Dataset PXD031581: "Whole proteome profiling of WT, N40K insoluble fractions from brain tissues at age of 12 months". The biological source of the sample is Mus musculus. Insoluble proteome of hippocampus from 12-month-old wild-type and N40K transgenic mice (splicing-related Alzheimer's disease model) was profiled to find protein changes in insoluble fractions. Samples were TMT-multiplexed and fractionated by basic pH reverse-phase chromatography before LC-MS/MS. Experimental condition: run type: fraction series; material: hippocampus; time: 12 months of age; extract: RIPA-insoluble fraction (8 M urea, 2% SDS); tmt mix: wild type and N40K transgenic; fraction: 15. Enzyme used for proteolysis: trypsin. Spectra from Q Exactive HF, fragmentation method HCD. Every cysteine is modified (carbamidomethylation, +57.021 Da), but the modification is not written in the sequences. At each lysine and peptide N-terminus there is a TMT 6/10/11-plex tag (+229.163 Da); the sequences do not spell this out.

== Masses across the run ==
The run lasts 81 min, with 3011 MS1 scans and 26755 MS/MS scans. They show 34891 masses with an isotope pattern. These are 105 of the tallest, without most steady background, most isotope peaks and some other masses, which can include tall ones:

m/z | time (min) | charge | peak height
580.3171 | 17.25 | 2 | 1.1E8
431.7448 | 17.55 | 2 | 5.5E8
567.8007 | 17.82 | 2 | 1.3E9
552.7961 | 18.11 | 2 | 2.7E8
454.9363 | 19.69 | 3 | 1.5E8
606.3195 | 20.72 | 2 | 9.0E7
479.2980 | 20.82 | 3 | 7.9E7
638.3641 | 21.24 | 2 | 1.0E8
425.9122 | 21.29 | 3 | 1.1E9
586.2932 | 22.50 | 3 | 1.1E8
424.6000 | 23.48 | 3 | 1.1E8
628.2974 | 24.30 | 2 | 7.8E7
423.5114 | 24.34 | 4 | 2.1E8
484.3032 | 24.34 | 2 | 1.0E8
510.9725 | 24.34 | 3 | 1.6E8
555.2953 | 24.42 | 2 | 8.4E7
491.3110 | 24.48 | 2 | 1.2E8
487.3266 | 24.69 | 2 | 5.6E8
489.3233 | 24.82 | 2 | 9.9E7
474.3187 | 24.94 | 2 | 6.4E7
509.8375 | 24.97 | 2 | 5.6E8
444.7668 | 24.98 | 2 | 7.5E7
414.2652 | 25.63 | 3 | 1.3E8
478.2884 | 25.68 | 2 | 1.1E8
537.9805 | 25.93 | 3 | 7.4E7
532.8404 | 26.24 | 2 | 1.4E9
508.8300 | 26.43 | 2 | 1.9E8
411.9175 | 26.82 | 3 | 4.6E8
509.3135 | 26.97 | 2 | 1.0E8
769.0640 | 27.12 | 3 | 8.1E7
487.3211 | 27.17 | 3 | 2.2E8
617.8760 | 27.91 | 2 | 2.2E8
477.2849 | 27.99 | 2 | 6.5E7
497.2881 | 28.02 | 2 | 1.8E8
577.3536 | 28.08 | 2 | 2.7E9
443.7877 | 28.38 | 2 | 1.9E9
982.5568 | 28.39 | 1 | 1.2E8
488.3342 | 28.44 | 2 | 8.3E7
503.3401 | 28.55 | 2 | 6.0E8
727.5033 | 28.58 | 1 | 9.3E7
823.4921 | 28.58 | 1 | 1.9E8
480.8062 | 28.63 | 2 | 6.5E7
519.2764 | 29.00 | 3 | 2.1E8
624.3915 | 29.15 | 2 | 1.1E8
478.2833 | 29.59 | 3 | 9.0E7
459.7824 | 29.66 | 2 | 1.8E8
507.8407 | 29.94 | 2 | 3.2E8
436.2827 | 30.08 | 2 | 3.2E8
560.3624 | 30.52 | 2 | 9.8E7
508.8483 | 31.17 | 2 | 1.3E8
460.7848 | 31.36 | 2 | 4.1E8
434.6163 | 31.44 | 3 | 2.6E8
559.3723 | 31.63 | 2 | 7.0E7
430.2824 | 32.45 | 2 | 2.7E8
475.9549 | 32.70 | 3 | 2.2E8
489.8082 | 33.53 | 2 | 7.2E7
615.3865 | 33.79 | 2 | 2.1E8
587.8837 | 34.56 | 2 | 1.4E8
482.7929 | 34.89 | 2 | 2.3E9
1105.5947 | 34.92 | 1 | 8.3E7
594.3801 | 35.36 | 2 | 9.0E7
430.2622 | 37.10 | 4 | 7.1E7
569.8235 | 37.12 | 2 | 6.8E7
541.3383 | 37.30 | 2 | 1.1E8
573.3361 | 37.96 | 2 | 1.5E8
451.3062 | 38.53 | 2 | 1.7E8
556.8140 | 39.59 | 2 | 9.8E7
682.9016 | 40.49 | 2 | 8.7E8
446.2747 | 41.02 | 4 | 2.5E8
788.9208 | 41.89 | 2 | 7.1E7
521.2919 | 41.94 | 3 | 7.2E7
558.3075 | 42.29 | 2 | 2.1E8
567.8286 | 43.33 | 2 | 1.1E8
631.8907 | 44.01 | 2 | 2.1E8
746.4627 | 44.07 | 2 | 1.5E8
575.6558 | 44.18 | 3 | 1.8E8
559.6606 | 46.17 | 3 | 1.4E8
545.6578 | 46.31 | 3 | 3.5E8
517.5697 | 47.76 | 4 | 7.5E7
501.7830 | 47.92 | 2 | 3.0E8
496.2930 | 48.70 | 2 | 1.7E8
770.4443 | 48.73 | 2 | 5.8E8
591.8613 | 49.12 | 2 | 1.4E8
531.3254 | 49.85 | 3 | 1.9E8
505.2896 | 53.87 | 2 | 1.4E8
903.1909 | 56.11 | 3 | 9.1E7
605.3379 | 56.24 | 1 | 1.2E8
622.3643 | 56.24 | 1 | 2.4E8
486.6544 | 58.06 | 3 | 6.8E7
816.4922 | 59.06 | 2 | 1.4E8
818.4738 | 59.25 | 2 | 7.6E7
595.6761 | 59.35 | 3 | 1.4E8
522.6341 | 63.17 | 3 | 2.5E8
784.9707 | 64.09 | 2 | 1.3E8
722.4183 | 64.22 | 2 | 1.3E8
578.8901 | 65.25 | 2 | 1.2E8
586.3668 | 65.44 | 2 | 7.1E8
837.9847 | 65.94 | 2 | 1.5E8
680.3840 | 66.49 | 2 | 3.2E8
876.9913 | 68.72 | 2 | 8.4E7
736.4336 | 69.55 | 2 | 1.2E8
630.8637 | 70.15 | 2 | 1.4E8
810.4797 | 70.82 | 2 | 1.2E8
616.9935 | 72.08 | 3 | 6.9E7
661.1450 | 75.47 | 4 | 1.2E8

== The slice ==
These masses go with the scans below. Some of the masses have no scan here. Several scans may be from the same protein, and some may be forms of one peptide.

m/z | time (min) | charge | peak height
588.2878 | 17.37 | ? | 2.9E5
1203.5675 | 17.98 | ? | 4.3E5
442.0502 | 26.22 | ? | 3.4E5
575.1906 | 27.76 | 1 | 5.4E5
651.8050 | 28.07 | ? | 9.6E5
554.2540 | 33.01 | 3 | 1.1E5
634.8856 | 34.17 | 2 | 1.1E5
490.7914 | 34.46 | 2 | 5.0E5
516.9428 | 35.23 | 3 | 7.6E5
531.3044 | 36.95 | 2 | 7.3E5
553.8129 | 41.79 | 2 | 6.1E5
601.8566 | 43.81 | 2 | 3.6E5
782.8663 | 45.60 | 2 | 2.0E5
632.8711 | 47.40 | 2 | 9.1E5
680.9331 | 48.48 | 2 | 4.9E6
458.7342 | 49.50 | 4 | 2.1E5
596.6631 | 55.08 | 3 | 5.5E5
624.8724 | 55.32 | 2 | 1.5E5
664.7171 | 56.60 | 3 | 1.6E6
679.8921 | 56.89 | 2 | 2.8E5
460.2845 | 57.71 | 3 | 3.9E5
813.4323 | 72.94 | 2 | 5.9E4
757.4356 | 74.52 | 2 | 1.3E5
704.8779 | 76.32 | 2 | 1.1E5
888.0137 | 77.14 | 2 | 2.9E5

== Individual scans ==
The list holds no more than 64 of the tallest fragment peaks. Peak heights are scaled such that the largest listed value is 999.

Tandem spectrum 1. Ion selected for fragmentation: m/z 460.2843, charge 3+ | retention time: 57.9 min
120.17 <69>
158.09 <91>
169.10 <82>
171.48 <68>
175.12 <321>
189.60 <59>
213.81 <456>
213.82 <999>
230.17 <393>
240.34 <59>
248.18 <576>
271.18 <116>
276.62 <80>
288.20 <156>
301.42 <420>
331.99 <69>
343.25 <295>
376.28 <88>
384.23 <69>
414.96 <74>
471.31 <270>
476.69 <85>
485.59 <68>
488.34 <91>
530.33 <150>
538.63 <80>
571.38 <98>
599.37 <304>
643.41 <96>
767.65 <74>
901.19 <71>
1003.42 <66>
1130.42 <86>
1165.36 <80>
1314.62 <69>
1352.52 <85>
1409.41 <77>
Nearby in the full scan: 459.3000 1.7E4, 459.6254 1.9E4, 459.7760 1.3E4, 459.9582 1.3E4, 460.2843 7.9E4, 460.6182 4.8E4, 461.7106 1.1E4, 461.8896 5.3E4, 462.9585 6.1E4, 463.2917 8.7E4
Best hit: LQQHLLEIR
Assignment confidence: 0.99
Peak labels: 230.17 (intact tag), 175.12 (y1), 599.37 (b3), 343.25 (b1), 471.31 (b2), 288.20 (y2), 530.33 (y4), 271.18 (y2-NH3), 571.38 (a3), 643.41 (y5), 158.09 (y1-NH3)

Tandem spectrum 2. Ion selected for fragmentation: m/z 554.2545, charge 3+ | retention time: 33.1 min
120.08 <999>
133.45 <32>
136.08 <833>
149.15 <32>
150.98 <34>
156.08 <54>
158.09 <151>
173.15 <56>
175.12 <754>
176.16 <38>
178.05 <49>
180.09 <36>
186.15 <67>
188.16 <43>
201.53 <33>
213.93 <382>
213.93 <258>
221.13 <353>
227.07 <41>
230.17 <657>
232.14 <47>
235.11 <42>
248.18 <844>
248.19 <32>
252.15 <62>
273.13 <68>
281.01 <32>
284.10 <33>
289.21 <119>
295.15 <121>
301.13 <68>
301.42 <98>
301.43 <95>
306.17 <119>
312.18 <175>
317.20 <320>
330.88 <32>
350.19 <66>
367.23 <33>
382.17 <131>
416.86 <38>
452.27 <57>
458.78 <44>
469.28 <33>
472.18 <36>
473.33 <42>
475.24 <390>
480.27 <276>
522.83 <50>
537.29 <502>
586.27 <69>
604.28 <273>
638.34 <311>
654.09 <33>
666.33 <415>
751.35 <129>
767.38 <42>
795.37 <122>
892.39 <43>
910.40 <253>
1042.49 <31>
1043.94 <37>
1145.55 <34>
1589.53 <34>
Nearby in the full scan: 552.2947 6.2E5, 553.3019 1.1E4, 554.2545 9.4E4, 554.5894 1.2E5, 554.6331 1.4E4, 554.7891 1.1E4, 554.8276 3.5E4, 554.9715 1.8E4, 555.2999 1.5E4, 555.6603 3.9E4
Best hit: SYGEEDFEYHR
Assignment confidence: 0.99
Peak labels: 120.08 (imm F), 136.08 (imm Y), 175.12 (y1), 230.17 (intact tag), 537.29 (b3), 666.33 (b4), 475.24 (y3), 317.20 (b1), 638.34 (a4), 480.27 (b2), 604.28 (y4), 910.40 (b6), 312.18 (y2), 158.09 (y1-NH3), 751.35 (y5), 795.37 (b5), 295.15 (y2-NH3), 289.21 (a1), 586.27 (y4-H2O), 301.13 (int YH), 273.13 (int YH-CO), 452.27 (a2), 892.39 (b6-H2O), 767.38 (a5)

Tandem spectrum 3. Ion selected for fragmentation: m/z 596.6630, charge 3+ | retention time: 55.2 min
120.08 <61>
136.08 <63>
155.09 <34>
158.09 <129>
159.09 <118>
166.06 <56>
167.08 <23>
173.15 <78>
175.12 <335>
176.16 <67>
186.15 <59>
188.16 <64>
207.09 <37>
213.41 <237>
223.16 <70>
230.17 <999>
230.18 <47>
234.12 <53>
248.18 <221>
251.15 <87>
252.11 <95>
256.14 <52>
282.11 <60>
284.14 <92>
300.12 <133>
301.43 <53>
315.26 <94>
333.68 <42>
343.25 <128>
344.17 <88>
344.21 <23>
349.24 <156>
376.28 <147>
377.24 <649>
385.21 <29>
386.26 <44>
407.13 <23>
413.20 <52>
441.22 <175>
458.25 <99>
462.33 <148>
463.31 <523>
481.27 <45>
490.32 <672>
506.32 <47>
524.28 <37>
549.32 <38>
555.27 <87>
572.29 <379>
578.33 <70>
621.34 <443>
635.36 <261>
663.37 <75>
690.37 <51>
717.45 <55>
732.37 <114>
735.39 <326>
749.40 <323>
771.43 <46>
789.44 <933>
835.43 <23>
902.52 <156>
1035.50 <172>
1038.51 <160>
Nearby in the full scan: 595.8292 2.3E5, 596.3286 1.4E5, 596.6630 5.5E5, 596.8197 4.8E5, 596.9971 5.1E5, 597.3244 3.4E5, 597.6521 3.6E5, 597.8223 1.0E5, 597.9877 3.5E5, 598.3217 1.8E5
Best hit: FLPSDLHNGDSK
Assignment confidence: 0.99
Peak labels: 230.17 (intact tag), 789.44 (b5), 490.32 (b2), 377.24 (b1), 463.31 (y2), 749.40 (y5), 635.36 (y4), 902.52 (b6), 349.24 (a1), 462.33 (a2), 376.28 (y1), 300.12 (int PSD), 732.37 (y5-NH3), 252.11 (int HN), 251.15 (int LH), 223.16 (y2-H2O 2+), 578.33 (y3), 120.08 (imm F), 282.11 (int PSD-H2O), 413.20 (int LPSD), 771.43 (b5-H2O)

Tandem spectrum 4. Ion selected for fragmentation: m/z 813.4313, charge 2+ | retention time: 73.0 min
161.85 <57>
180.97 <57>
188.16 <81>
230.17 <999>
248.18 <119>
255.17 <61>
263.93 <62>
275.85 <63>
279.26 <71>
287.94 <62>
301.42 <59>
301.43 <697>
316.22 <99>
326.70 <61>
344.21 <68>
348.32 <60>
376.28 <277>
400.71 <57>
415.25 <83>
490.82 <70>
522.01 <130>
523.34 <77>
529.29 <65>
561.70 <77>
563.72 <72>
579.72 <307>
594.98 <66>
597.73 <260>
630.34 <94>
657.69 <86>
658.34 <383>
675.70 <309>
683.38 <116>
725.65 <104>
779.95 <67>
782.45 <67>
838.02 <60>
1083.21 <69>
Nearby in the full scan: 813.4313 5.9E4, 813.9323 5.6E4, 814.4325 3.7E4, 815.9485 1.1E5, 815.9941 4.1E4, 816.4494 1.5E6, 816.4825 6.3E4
Best hit: NANEWVCFK
Assignment confidence: 0.99
Peak labels: 230.17 (intact tag), 658.34 (b4), 376.28 (y1), 683.38 (y3), 316.22 (a1), 630.34 (a4), 415.25 (b2), 523.34 (y2), 344.21 (b1), 782.45 (y4), 529.29 (b3)

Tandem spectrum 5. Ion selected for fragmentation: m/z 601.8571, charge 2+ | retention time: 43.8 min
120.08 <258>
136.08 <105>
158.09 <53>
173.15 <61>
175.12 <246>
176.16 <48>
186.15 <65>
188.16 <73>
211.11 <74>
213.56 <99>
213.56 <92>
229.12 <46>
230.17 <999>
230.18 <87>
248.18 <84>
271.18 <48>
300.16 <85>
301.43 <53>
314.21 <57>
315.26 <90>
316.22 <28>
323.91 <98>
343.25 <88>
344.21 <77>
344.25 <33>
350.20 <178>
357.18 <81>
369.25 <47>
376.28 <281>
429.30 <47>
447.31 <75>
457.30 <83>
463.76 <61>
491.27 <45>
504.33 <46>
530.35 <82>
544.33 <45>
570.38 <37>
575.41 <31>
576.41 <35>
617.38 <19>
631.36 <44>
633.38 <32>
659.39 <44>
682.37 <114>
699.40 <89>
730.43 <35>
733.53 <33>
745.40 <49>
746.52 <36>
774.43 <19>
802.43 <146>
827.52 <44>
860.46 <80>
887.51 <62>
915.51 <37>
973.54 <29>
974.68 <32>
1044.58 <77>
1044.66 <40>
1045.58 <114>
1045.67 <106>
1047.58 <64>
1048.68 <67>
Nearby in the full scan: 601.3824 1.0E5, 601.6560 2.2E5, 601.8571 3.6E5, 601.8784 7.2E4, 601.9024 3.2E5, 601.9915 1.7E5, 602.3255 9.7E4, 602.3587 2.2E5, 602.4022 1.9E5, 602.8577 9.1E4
Best hit: LGSGSNGLLR
Assignment confidence: 0.99
Peak labels: 230.17 (intact tag), 175.12 (y1), 802.43 (b7), 315.26 (a1), 343.25 (b1), 860.46 (y9), 887.51 (a8), 158.09 (y1-NH3), 745.40 (b6), 271.18 (y2-NH3), 544.33 (b4), 631.36 (b5), 915.51 (b8), 774.43 (a7)

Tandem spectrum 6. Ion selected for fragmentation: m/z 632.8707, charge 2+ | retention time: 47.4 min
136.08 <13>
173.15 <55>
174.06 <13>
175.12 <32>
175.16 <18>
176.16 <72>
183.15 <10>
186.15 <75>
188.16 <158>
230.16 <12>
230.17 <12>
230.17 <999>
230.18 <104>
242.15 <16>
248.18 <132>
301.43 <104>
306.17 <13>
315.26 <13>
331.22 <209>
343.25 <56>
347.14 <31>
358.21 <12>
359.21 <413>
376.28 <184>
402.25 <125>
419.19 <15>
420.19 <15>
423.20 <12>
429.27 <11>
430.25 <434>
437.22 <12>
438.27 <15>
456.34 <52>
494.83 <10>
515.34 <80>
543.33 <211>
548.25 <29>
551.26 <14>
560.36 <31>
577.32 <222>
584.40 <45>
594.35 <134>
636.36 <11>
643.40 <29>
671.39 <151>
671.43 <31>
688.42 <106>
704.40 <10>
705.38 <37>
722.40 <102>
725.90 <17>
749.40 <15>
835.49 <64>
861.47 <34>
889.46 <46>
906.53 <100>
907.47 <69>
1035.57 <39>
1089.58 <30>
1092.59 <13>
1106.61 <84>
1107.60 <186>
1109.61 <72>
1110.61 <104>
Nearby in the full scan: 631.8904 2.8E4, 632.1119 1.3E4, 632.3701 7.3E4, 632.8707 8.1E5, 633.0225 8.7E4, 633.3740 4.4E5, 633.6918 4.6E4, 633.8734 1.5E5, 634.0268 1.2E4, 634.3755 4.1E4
Best hit: EALQAM(ox)K
Assignment confidence: 0.99
Peak labels: 230.17 (intact tag), 430.25 (b2), 359.21 (b1), 577.32 (y3-NH3), 543.33 (b3), 331.22 (a1), 376.28 (y1), 671.39 (b4), 594.35 (y3), 402.25 (a2), 722.40 (y4), 906.53 (y6), 515.34 (a3), 835.49 (y5), 889.46 (b6), 705.38 (y4-NH3), 861.47 (a6), 347.14 (int QAM(ox)), 643.40 (a4), 242.15 (int LQ), 704.40 (y4-H2O)

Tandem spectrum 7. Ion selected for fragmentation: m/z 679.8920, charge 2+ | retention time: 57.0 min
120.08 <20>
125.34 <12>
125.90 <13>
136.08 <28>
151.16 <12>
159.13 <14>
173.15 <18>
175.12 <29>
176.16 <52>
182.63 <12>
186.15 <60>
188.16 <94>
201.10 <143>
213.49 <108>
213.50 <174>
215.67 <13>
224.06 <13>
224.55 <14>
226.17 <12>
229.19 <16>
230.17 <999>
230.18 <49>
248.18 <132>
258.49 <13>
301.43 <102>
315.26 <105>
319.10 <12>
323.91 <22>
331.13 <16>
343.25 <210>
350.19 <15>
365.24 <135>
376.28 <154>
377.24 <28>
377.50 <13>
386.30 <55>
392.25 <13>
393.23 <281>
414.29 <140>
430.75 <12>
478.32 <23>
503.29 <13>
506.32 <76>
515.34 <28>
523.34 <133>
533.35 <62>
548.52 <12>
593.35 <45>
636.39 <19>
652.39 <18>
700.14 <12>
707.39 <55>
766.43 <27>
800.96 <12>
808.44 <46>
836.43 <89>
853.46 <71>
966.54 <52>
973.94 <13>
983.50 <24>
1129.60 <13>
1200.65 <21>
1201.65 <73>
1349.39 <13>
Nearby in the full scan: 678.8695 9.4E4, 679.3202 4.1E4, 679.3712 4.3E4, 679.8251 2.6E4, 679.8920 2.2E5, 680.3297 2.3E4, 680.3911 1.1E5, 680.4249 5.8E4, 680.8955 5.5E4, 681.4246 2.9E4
Best hit: YLSNEFK
Assignment confidence: 0.99
Peak labels: 230.17 (intact tag), 393.23 (b1), 376.28 (y1), 365.24 (a1), 523.34 (y2), 836.43 (b5), 506.32 (b2), 853.46 (y5), 707.39 (b4), 966.54 (y6), 808.44 (a5), 593.35 (b3), 136.08 (imm Y), 766.43 (y4), 983.50 (b6), 478.32 (a2), 120.08 (imm F), 652.39 (y3), 331.13 (int SNE)

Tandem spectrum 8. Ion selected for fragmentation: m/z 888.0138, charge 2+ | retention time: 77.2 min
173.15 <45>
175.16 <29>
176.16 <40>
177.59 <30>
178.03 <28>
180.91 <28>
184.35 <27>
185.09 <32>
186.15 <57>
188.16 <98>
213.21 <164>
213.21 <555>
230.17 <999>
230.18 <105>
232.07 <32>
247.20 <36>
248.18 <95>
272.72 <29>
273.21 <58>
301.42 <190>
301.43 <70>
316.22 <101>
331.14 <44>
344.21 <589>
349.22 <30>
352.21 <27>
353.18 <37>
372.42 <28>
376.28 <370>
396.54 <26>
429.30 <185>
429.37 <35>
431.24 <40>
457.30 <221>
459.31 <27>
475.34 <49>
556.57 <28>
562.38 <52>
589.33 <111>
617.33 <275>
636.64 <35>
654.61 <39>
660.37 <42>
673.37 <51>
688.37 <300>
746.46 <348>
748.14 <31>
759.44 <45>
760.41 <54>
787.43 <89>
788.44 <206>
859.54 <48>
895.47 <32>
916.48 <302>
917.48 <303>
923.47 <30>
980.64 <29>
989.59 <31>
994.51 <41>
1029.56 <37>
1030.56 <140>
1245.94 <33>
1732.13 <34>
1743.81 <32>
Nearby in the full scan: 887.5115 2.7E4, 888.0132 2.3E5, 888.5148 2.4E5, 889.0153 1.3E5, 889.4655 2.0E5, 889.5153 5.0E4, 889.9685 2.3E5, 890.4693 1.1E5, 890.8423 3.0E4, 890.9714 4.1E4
Best hit: NLCAVELPSSVK
Assignment confidence: 0.99
Peak labels: 230.17 (intact tag), 344.21 (b1), 376.28 (y1), 746.46 (y5), 917.48 (b6 M+1), 916.48 (b6), 688.37 (b4), 617.33 (b3), 457.30 (b2), 429.30 (a2), 589.33 (a3), 316.22 (a1), 787.43 (b5), 562.38 (y3), 475.34 (y2), 859.54 (y6), 759.44 (a5), 331.14 (int CAV), 660.37 (a4), 1029.56 (b7), 232.07 (int CA), 185.09 (int PS)

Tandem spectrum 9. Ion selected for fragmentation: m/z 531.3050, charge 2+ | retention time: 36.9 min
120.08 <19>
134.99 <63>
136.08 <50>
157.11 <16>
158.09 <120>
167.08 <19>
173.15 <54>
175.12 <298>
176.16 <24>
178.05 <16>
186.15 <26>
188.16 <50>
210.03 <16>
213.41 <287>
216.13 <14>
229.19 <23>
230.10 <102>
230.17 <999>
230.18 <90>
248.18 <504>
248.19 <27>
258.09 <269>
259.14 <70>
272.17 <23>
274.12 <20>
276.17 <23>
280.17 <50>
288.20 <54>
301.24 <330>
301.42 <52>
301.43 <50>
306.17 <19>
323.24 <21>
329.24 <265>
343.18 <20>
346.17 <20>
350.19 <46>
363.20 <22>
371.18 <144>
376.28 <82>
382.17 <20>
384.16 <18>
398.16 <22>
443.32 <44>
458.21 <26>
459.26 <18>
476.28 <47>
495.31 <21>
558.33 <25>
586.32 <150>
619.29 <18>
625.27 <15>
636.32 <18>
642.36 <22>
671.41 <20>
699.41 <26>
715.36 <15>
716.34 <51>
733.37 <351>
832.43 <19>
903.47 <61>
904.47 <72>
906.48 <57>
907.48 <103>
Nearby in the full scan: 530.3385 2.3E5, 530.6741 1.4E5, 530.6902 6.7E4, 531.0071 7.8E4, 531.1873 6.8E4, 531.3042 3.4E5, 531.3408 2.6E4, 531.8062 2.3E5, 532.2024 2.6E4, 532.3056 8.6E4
Best hit: VPCLSTR
Assignment confidence: 0.99
Peak labels: 230.17 (intact tag), 733.37 (y6), 301.24 (a1), 175.12 (y1), 329.24 (b1), 586.32 (b3), 371.18 (int PCL), 158.09 (y1-NH3), 259.14 (y2-NH3), 716.34 (y6-NH3), 476.28 (y4), 699.41 (b4), 458.21 (int PCLS), 558.33 (a3), 276.17 (y2), 363.20 (y3), 671.41 (a4), 346.17 (y3-NH3), 619.29 (y5-NH3), 636.32 (y5), 459.26 (y4-NH3), 157.11 (y1-H2O), 715.36 (y6-H2O)

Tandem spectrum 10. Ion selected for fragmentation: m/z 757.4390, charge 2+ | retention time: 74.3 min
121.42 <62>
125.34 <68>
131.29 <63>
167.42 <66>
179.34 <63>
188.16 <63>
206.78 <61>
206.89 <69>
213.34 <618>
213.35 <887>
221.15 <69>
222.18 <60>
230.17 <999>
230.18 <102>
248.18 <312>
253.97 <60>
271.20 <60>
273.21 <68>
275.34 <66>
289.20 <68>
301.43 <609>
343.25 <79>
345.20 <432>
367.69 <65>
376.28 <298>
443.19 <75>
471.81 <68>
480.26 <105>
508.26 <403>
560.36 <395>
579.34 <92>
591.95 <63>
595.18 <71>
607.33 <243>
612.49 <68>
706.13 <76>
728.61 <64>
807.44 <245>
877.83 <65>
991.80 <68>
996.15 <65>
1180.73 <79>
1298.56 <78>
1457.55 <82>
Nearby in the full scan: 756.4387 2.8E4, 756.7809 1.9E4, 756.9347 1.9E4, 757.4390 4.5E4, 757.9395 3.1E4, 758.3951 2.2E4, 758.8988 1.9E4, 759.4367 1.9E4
Best hit: DYVVTFPSK
Assignment confidence: 0.98
Peak labels: 230.17 (intact tag), 345.20 (b1), 508.26 (b2), 560.36 (y3), 376.28 (y1), 807.44 (b5), 607.33 (b3), 480.26 (a2), 579.34 (a3)

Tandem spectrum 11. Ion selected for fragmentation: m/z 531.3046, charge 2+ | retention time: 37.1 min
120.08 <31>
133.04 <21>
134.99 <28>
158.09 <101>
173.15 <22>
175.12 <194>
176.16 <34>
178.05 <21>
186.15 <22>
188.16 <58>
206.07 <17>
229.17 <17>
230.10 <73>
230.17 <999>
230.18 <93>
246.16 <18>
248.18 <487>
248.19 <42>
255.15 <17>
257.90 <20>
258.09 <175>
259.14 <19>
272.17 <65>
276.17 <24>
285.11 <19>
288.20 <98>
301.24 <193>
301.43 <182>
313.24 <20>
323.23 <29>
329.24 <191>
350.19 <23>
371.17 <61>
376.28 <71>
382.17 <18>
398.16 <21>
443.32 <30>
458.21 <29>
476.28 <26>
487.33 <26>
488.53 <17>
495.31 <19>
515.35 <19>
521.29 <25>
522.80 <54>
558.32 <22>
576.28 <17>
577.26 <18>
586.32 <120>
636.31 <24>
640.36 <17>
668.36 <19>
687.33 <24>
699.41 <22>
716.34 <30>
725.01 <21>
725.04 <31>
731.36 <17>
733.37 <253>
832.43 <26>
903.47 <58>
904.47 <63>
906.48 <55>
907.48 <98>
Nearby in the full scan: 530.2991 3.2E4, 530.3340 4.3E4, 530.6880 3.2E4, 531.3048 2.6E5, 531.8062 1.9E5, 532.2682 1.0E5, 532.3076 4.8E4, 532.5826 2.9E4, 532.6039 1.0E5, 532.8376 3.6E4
The same precursor as scan 9 and at about the same time. The peaks in common include scan 9's b1, b3, b4, y1, y2, y4, y5 and y6.
Best hit: VPCLSTR
Assignment confidence: 0.99
Peak labels: 230.17 (intact tag), 733.37 (y6), 175.12 (y1), 301.24 (a1), 329.24 (b1), 586.32 (b3), 158.09 (y1-NH3), 371.17 (int PCL), 716.34 (y6-NH3), 458.21 (int PCLS), 476.28 (y4), 276.17 (y2), 636.31 (y5), 558.32 (a3), 699.41 (b4), 133.04 (imm C(cam)), 259.14 (y2-NH3)

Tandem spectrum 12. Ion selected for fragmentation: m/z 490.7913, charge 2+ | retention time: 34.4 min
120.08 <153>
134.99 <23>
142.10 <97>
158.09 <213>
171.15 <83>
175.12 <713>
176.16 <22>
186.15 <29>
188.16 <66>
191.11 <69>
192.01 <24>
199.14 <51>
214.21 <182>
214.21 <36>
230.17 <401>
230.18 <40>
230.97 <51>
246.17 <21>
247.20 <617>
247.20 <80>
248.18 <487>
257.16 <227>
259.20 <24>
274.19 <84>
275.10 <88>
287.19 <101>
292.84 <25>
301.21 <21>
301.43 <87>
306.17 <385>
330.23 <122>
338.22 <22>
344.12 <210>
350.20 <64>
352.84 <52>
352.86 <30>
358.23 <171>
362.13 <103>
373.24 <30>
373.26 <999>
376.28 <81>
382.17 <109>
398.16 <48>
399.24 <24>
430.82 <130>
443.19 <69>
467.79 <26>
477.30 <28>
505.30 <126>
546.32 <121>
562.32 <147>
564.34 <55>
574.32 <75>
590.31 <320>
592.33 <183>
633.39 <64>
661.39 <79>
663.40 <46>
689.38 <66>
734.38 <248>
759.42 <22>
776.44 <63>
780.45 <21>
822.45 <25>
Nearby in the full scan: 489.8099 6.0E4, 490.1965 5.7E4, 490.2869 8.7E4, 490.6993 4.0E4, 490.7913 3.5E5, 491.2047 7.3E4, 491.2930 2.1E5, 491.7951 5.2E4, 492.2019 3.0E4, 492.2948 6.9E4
Best hit: no confident match

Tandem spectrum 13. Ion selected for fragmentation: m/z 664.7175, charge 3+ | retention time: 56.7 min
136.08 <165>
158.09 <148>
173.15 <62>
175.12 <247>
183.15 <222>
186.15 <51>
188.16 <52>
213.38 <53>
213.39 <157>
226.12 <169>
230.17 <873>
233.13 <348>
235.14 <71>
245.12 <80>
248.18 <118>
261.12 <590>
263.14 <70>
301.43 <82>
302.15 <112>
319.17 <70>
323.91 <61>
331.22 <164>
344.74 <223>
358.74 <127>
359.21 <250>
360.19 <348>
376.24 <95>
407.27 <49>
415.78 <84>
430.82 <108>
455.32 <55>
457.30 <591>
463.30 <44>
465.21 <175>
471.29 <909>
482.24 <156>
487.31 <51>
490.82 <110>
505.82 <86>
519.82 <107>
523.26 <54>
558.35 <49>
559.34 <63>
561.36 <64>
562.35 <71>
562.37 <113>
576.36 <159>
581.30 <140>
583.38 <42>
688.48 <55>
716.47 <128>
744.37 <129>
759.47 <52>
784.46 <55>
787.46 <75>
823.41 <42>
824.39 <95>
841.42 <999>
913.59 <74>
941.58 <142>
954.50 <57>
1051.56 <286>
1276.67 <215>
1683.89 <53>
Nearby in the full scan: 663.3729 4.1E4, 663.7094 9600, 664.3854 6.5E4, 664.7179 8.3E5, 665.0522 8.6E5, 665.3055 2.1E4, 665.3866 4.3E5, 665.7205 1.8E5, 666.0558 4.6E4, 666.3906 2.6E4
Best hit: EKPQPIPYVYGSR
Assignment confidence: 0.99
Peak labels: 841.42 (y7), 471.29 (b4 2+), 230.17 (intact tag), 261.12 (int PY), 360.19 (int PYV), 233.13 (int PY-CO), 1051.56 (y9), 359.21 (b1), 175.12 (y1), 1276.67 (y11), 465.21 (y4-NH3), 226.12 (int PQ), 136.08 (imm Y), 331.22 (a1), 576.36 (b6 2+), 482.24 (y4), 158.09 (y1-NH3), 941.58 (b4), 581.30 (y5), 744.37 (y6), 716.47 (b2), 358.74 (b2 2+), 302.15 (y3-NH3), 519.82 (b5 2+), 824.39 (y7-NH3), 245.12 (y2-NH3), 913.59 (a4), 235.14 (int YV-CO), 319.17 (y3), 263.14 (int YV), 954.50 (y8), 688.48 (a2), 455.32 (int KP), 523.26 (int PYVY), 407.27 (b3 2+), 583.38 (int KPQ), 823.41 (y7-H2O)

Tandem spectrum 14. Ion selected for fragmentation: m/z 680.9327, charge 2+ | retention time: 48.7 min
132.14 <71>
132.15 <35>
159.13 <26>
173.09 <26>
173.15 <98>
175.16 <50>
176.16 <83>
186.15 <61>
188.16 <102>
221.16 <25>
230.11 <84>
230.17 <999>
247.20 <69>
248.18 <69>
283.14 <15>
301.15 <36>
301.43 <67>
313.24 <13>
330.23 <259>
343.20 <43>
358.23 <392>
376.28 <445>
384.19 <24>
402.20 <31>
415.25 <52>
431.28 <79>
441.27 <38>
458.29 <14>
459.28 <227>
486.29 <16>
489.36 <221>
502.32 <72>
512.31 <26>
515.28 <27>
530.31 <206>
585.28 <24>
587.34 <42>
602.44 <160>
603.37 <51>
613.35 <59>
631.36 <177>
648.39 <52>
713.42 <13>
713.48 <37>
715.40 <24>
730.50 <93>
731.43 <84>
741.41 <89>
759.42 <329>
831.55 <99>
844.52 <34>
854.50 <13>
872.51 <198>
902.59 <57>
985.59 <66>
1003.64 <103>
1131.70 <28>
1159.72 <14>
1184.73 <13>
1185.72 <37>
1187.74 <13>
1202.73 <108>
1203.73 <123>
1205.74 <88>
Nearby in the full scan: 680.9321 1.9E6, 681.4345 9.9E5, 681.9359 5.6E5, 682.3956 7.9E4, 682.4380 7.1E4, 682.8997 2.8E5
Best hit: QTATQLLK
Assignment confidence: 0.99
Peak labels: 230.17 (intact tag), 376.28 (y1), 358.23 (b1), 759.42 (b5), 330.23 (a1), 459.28 (b2), 489.36 (y2), 530.31 (b3), 872.51 (b6), 631.36 (b4), 602.44 (y3), 1003.64 (y7), 831.55 (y5), 730.50 (y4), 741.41 (b5-H2O), 731.43 (a5), 230.11 (int TQ), 431.28 (a2), 502.32 (y7 2+), 985.59 (b7), 613.35 (b4-H2O), 902.59 (y6), 603.37 (a4), 343.20 (int TQL), 441.27 (b2-H2O), 713.48 (y4-NH3), 301.15 (int ATQ), 402.20 (int TATQ), 173.09 (int TA), 512.31 (b3-H2O), 283.14 (int ATQ-H2O), 854.50 (b6-H2O)

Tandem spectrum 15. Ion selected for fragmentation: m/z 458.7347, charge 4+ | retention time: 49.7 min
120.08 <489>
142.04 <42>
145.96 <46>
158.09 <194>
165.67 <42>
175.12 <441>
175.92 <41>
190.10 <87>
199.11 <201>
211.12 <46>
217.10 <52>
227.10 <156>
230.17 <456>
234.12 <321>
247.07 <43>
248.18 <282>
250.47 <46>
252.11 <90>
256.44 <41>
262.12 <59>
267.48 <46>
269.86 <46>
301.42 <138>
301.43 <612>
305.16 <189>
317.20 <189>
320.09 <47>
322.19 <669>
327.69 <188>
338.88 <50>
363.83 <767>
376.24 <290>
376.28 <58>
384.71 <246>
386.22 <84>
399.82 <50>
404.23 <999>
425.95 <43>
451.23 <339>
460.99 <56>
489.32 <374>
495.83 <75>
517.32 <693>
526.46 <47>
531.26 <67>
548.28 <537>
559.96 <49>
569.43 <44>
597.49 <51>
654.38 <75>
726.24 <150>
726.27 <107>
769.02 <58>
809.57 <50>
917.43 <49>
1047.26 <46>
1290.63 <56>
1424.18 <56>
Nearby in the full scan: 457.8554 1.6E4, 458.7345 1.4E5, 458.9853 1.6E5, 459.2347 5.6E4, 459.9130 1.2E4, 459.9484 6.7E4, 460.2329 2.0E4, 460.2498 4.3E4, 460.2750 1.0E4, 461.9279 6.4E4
Best hit: SSIHNFMTHPEFR
Assignment confidence: 0.99
Peak labels: 404.23 (b2), 517.32 (b3), 322.19 (y2), 548.28 (y4), 120.08 (imm F), 230.17 (intact tag), 175.12 (y1), 489.32 (a3), 451.23 (y3), 234.12 (int NF-CO), 376.24 (a2), 384.71 (b5 2+), 199.11 (int PE-CO), 158.09 (y1-NH3), 305.16 (y2-NH3), 317.20 (b1), 327.69 (b4 2+), 227.10 (int PE), 252.11 (int HN), 386.22 (b2-H2O), 654.38 (b4), 531.26 (y4-NH3), 262.12 (int NF), 917.43 (y7)

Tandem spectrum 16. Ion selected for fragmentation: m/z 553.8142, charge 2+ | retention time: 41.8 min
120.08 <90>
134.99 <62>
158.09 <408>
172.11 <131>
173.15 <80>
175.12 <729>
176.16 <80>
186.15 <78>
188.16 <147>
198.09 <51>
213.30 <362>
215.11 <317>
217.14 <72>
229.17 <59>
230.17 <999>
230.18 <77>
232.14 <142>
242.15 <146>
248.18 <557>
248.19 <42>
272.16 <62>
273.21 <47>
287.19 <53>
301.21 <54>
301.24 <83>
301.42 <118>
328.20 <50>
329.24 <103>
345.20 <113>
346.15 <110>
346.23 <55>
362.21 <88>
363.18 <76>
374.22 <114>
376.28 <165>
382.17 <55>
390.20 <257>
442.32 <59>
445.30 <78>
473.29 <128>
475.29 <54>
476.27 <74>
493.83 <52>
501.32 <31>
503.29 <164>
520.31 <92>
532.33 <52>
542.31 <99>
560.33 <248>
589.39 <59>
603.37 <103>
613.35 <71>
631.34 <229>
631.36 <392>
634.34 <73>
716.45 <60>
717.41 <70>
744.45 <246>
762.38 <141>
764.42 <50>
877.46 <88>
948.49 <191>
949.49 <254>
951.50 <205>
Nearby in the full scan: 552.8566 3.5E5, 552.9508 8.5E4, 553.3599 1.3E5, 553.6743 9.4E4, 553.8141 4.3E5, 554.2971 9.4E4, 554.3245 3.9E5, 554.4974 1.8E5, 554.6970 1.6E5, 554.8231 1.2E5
Best hit: GSVSALMGR
Assignment confidence: 0.99
Peak labels: 230.17 (intact tag), 175.12 (y1), 158.09 (y1-NH3), 631.36 (b5), 215.11 (y2-NH3), 560.33 (b4), 744.45 (b6), 232.14 (y2), 473.29 (b3), 374.22 (b2), 346.15 (y3-NH3), 603.37 (a5), 542.31 (b4-H2O), 445.30 (a3), 363.18 (y3), 476.27 (y4), 634.34 (y6), 613.35 (b5-H2O), 272.16 (int SAL), 716.45 (a6), 346.23 (a2), 287.19 (b1), 532.33 (a4)

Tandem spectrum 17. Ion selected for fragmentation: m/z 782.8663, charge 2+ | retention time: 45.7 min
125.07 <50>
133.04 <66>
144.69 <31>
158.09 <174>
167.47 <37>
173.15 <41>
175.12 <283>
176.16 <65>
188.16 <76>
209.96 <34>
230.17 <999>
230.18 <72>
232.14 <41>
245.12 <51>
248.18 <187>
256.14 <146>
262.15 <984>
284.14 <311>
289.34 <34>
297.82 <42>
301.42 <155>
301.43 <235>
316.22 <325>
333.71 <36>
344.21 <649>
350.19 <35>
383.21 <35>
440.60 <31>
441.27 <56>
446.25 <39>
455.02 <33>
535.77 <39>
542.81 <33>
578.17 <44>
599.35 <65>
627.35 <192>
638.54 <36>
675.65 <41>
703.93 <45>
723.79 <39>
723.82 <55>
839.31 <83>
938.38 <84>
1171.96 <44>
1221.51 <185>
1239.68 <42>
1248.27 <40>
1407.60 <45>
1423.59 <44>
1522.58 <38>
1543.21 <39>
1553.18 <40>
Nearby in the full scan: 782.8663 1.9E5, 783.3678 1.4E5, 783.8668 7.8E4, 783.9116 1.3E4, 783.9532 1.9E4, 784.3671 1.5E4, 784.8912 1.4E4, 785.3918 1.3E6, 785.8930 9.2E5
Best hit: NPWVGMCNDSR
Assignment confidence: 0.85
Alternatives: anything else - 0.15
Peak labels: 230.17 (intact tag), 262.15 (y2), 344.21 (b1), 316.22 (a1), 284.14 (int PW), 175.12 (y1), 627.35 (b3), 1221.51 (y10), 158.09 (y1-NH3), 256.14 (int PW-CO), 938.38 (y8), 839.31 (y7), 133.04 (imm C(cam)), 599.35 (a3), 441.27 (b2), 245.12 (y2-NH3), 383.21 (int PWV)

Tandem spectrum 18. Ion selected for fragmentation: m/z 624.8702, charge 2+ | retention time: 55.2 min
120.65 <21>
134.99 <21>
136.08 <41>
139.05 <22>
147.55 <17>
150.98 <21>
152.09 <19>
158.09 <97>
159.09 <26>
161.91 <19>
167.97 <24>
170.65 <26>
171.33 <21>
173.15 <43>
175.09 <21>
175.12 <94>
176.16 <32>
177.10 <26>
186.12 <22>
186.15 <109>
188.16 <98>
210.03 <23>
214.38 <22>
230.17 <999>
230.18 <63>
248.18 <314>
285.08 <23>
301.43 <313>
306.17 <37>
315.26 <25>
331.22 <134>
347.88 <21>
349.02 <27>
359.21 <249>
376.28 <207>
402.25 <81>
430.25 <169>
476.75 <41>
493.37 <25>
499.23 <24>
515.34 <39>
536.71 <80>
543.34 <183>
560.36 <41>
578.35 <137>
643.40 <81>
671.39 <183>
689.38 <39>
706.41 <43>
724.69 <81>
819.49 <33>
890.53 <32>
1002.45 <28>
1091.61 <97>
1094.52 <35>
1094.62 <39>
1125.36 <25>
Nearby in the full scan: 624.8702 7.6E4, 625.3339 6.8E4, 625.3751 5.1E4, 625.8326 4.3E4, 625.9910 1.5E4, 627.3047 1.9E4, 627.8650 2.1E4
Relative to scan 6, the neutral mass is about 16.00 Da lighter. Shared peaks include scan 6's b1, b2, b3, b4 and y1. Moved by the same mass: that scan's y3 to 578.35, y4 to 706.41, y5 to 819.49, y6 to 890.53.
Best hit: EALQAMK
Assignment confidence: 0.90
Peak labels: 230.17 (intact tag), 359.21 (b1), 376.28 (y1), 543.34 (b3), 671.39 (b4), 430.25 (b2), 578.35 (y3), 331.22 (a1), 402.25 (a2), 643.40 (a4), 706.41 (y4), 515.34 (a3), 689.38 (y4-NH3), 819.49 (y5), 890.53 (y6)

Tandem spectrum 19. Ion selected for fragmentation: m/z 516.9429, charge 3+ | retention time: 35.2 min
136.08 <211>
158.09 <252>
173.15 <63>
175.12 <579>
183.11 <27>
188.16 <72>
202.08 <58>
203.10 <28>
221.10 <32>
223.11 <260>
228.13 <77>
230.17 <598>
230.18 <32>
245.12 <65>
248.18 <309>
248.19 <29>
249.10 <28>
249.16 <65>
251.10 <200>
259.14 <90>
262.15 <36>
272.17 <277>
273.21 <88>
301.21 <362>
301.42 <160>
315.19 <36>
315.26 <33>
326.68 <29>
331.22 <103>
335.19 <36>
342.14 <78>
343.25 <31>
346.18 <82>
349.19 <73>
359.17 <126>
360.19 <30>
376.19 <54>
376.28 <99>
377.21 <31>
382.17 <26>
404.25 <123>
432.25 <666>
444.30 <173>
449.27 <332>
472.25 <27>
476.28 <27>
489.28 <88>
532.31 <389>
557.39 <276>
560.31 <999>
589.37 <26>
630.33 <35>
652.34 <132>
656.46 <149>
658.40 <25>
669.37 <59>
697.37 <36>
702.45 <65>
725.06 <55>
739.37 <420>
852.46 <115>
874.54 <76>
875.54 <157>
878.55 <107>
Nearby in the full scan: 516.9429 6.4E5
Best hit: AMQHISYLNSR
Assignment confidence: 0.99
Peak labels: 560.31 (b3), 432.25 (b2), 230.17 (intact tag), 175.12 (y1), 739.37 (y6), 532.31 (a3), 301.21 (b1), 223.11 (int SY-CO), 158.09 (y1-NH3), 136.08 (imm Y), 251.10 (int SY), 652.34 (y5), 359.17 (y3-NH3), 404.25 (a2), 852.46 (y7), 273.21 (a1), 489.28 (y4), 228.13 (int LN), 349.19 (b4 2+), 245.12 (y2-NH3), 669.37 (a4), 202.08 (int NS), 376.19 (y3), 262.15 (y2), 697.37 (b4), 326.68 (y5 2+), 472.25 (y4-NH3)

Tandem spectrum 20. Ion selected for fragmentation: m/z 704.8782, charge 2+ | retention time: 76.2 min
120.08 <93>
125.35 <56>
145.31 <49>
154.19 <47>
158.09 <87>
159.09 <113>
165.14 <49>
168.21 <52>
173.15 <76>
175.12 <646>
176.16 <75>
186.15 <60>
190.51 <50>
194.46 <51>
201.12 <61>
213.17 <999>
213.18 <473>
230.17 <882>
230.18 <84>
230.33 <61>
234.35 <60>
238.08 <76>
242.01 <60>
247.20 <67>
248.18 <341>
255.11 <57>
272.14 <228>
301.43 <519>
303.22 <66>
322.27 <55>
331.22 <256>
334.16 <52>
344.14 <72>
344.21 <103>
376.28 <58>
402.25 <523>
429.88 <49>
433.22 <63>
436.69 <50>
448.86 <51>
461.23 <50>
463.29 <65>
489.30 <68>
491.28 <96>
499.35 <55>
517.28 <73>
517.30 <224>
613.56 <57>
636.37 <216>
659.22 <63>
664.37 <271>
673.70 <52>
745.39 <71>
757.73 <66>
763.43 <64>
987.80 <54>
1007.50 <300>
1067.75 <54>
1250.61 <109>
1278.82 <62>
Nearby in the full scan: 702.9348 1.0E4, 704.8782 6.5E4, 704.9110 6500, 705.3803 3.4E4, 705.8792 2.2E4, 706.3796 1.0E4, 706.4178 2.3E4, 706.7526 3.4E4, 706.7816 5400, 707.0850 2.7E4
Best hit: TWFVEDINR
Assignment confidence: 0.99
Peak labels: 230.17 (intact tag), 175.12 (y1), 402.25 (y3), 1007.50 (b6), 664.37 (b3), 331.22 (b1), 272.14 (y2-NH3), 517.30 (b2), 636.37 (a3), 159.09 (imm W), 120.08 (imm F), 158.09 (y1-NH3), 517.28 (y4), 344.14 (int VED), 745.39 (y6), 489.30 (a2), 303.22 (a1), 763.43 (b4), 433.22 (int WFV)

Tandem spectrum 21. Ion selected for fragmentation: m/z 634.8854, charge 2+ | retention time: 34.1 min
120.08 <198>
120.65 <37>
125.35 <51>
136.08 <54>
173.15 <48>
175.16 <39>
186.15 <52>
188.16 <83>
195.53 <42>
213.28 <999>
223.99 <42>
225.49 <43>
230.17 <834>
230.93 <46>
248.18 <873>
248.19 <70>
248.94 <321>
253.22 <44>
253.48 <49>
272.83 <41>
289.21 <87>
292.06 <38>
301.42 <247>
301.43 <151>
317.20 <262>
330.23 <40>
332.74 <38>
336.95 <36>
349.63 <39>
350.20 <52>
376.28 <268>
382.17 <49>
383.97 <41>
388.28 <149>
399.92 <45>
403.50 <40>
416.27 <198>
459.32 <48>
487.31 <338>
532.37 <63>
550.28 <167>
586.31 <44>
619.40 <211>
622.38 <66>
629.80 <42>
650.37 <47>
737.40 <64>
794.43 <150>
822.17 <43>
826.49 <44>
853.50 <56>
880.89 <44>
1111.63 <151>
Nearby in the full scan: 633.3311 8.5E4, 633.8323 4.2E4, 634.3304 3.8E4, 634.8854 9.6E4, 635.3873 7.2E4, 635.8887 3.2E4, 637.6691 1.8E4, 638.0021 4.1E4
Best hit: SVAYSGVK
Assignment confidence: 0.99
Peak labels: 230.17 (intact tag), 487.31 (b3), 376.28 (y1), 317.20 (b1), 619.40 (y4), 416.27 (b2), 794.43 (b6), 388.28 (a2), 289.21 (a1), 622.38 (a4), 737.40 (b5), 532.37 (y3), 853.50 (y6), 136.08 (imm Y), 459.32 (a3), 650.37 (b4)

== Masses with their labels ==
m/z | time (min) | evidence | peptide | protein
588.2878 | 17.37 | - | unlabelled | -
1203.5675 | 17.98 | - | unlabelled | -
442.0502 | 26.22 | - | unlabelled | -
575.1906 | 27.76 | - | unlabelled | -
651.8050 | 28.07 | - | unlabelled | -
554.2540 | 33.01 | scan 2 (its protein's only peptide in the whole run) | SYGEEDFEYHR | Slc4a2 (rests on one peptide)
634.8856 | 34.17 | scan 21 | SVAYSGVK | Atp2b1
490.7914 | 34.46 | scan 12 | unlabelled | -
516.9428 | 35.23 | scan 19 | AMQHISYLNSR | Clstn1
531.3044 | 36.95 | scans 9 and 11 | VPCLSTR | Sacs
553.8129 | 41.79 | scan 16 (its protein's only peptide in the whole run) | GSVSALMGR | Cul4a (rests on one peptide)
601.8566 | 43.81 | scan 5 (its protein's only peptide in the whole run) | LGSGSNGLLR | Senp2 (rests on one peptide)
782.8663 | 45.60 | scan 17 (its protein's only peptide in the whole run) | NPWVGMCNDSR | Zc3h12b (rests on one peptide)
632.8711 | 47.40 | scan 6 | EALQAM(ox)K | Kazn (or a close relative)
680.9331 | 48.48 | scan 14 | QTATQLLK | Rpl7a
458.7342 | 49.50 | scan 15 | SSIHNFMTHPEFR | Atp2b1
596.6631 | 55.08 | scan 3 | FLPSDLHNGDSK | Sult4a1
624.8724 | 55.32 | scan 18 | EALQAMK | Kazn (or a close relative)
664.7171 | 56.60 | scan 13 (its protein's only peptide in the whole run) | EKPQPIPYVYGSR | G6pdx (rests on one peptide)
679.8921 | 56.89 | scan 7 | YLSNEFK | Clstn1
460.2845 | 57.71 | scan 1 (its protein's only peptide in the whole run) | LQQHLLEIR | Ccdc85c (rests on one peptide)
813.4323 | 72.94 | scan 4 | NANEWVCFK | Sacs
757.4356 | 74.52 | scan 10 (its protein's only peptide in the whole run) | DYVVTFPSK | Dis3l (rests on one peptide)
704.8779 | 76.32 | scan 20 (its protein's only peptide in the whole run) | TWFVEDINR | Pik3r3 (rests on one peptide)
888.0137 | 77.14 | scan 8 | NLCAVELPSSVK | Sacs

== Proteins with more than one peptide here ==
- Scans 4, 8, 9 and 11: 3 peptides of Sacsin (Sacs, Q9JLC8). These scans cover residues 1438-1444, 2025-2036 and 4471-4479 of its 4582 residues.
- Scans 7 and 19: 2 peptides of Calsyntenin-1 (Clstn1, Q9EPL2). These scans cover residues 601-611 and 801-807 of its 979 residues.
- Scans 15 and 21: 2 peptides of Plasma membrane calcium-transporting ATPase 1 (Atp2b1, G5E829). These scans cover residues 8-15 and 1139-1151 of its 1220 residues.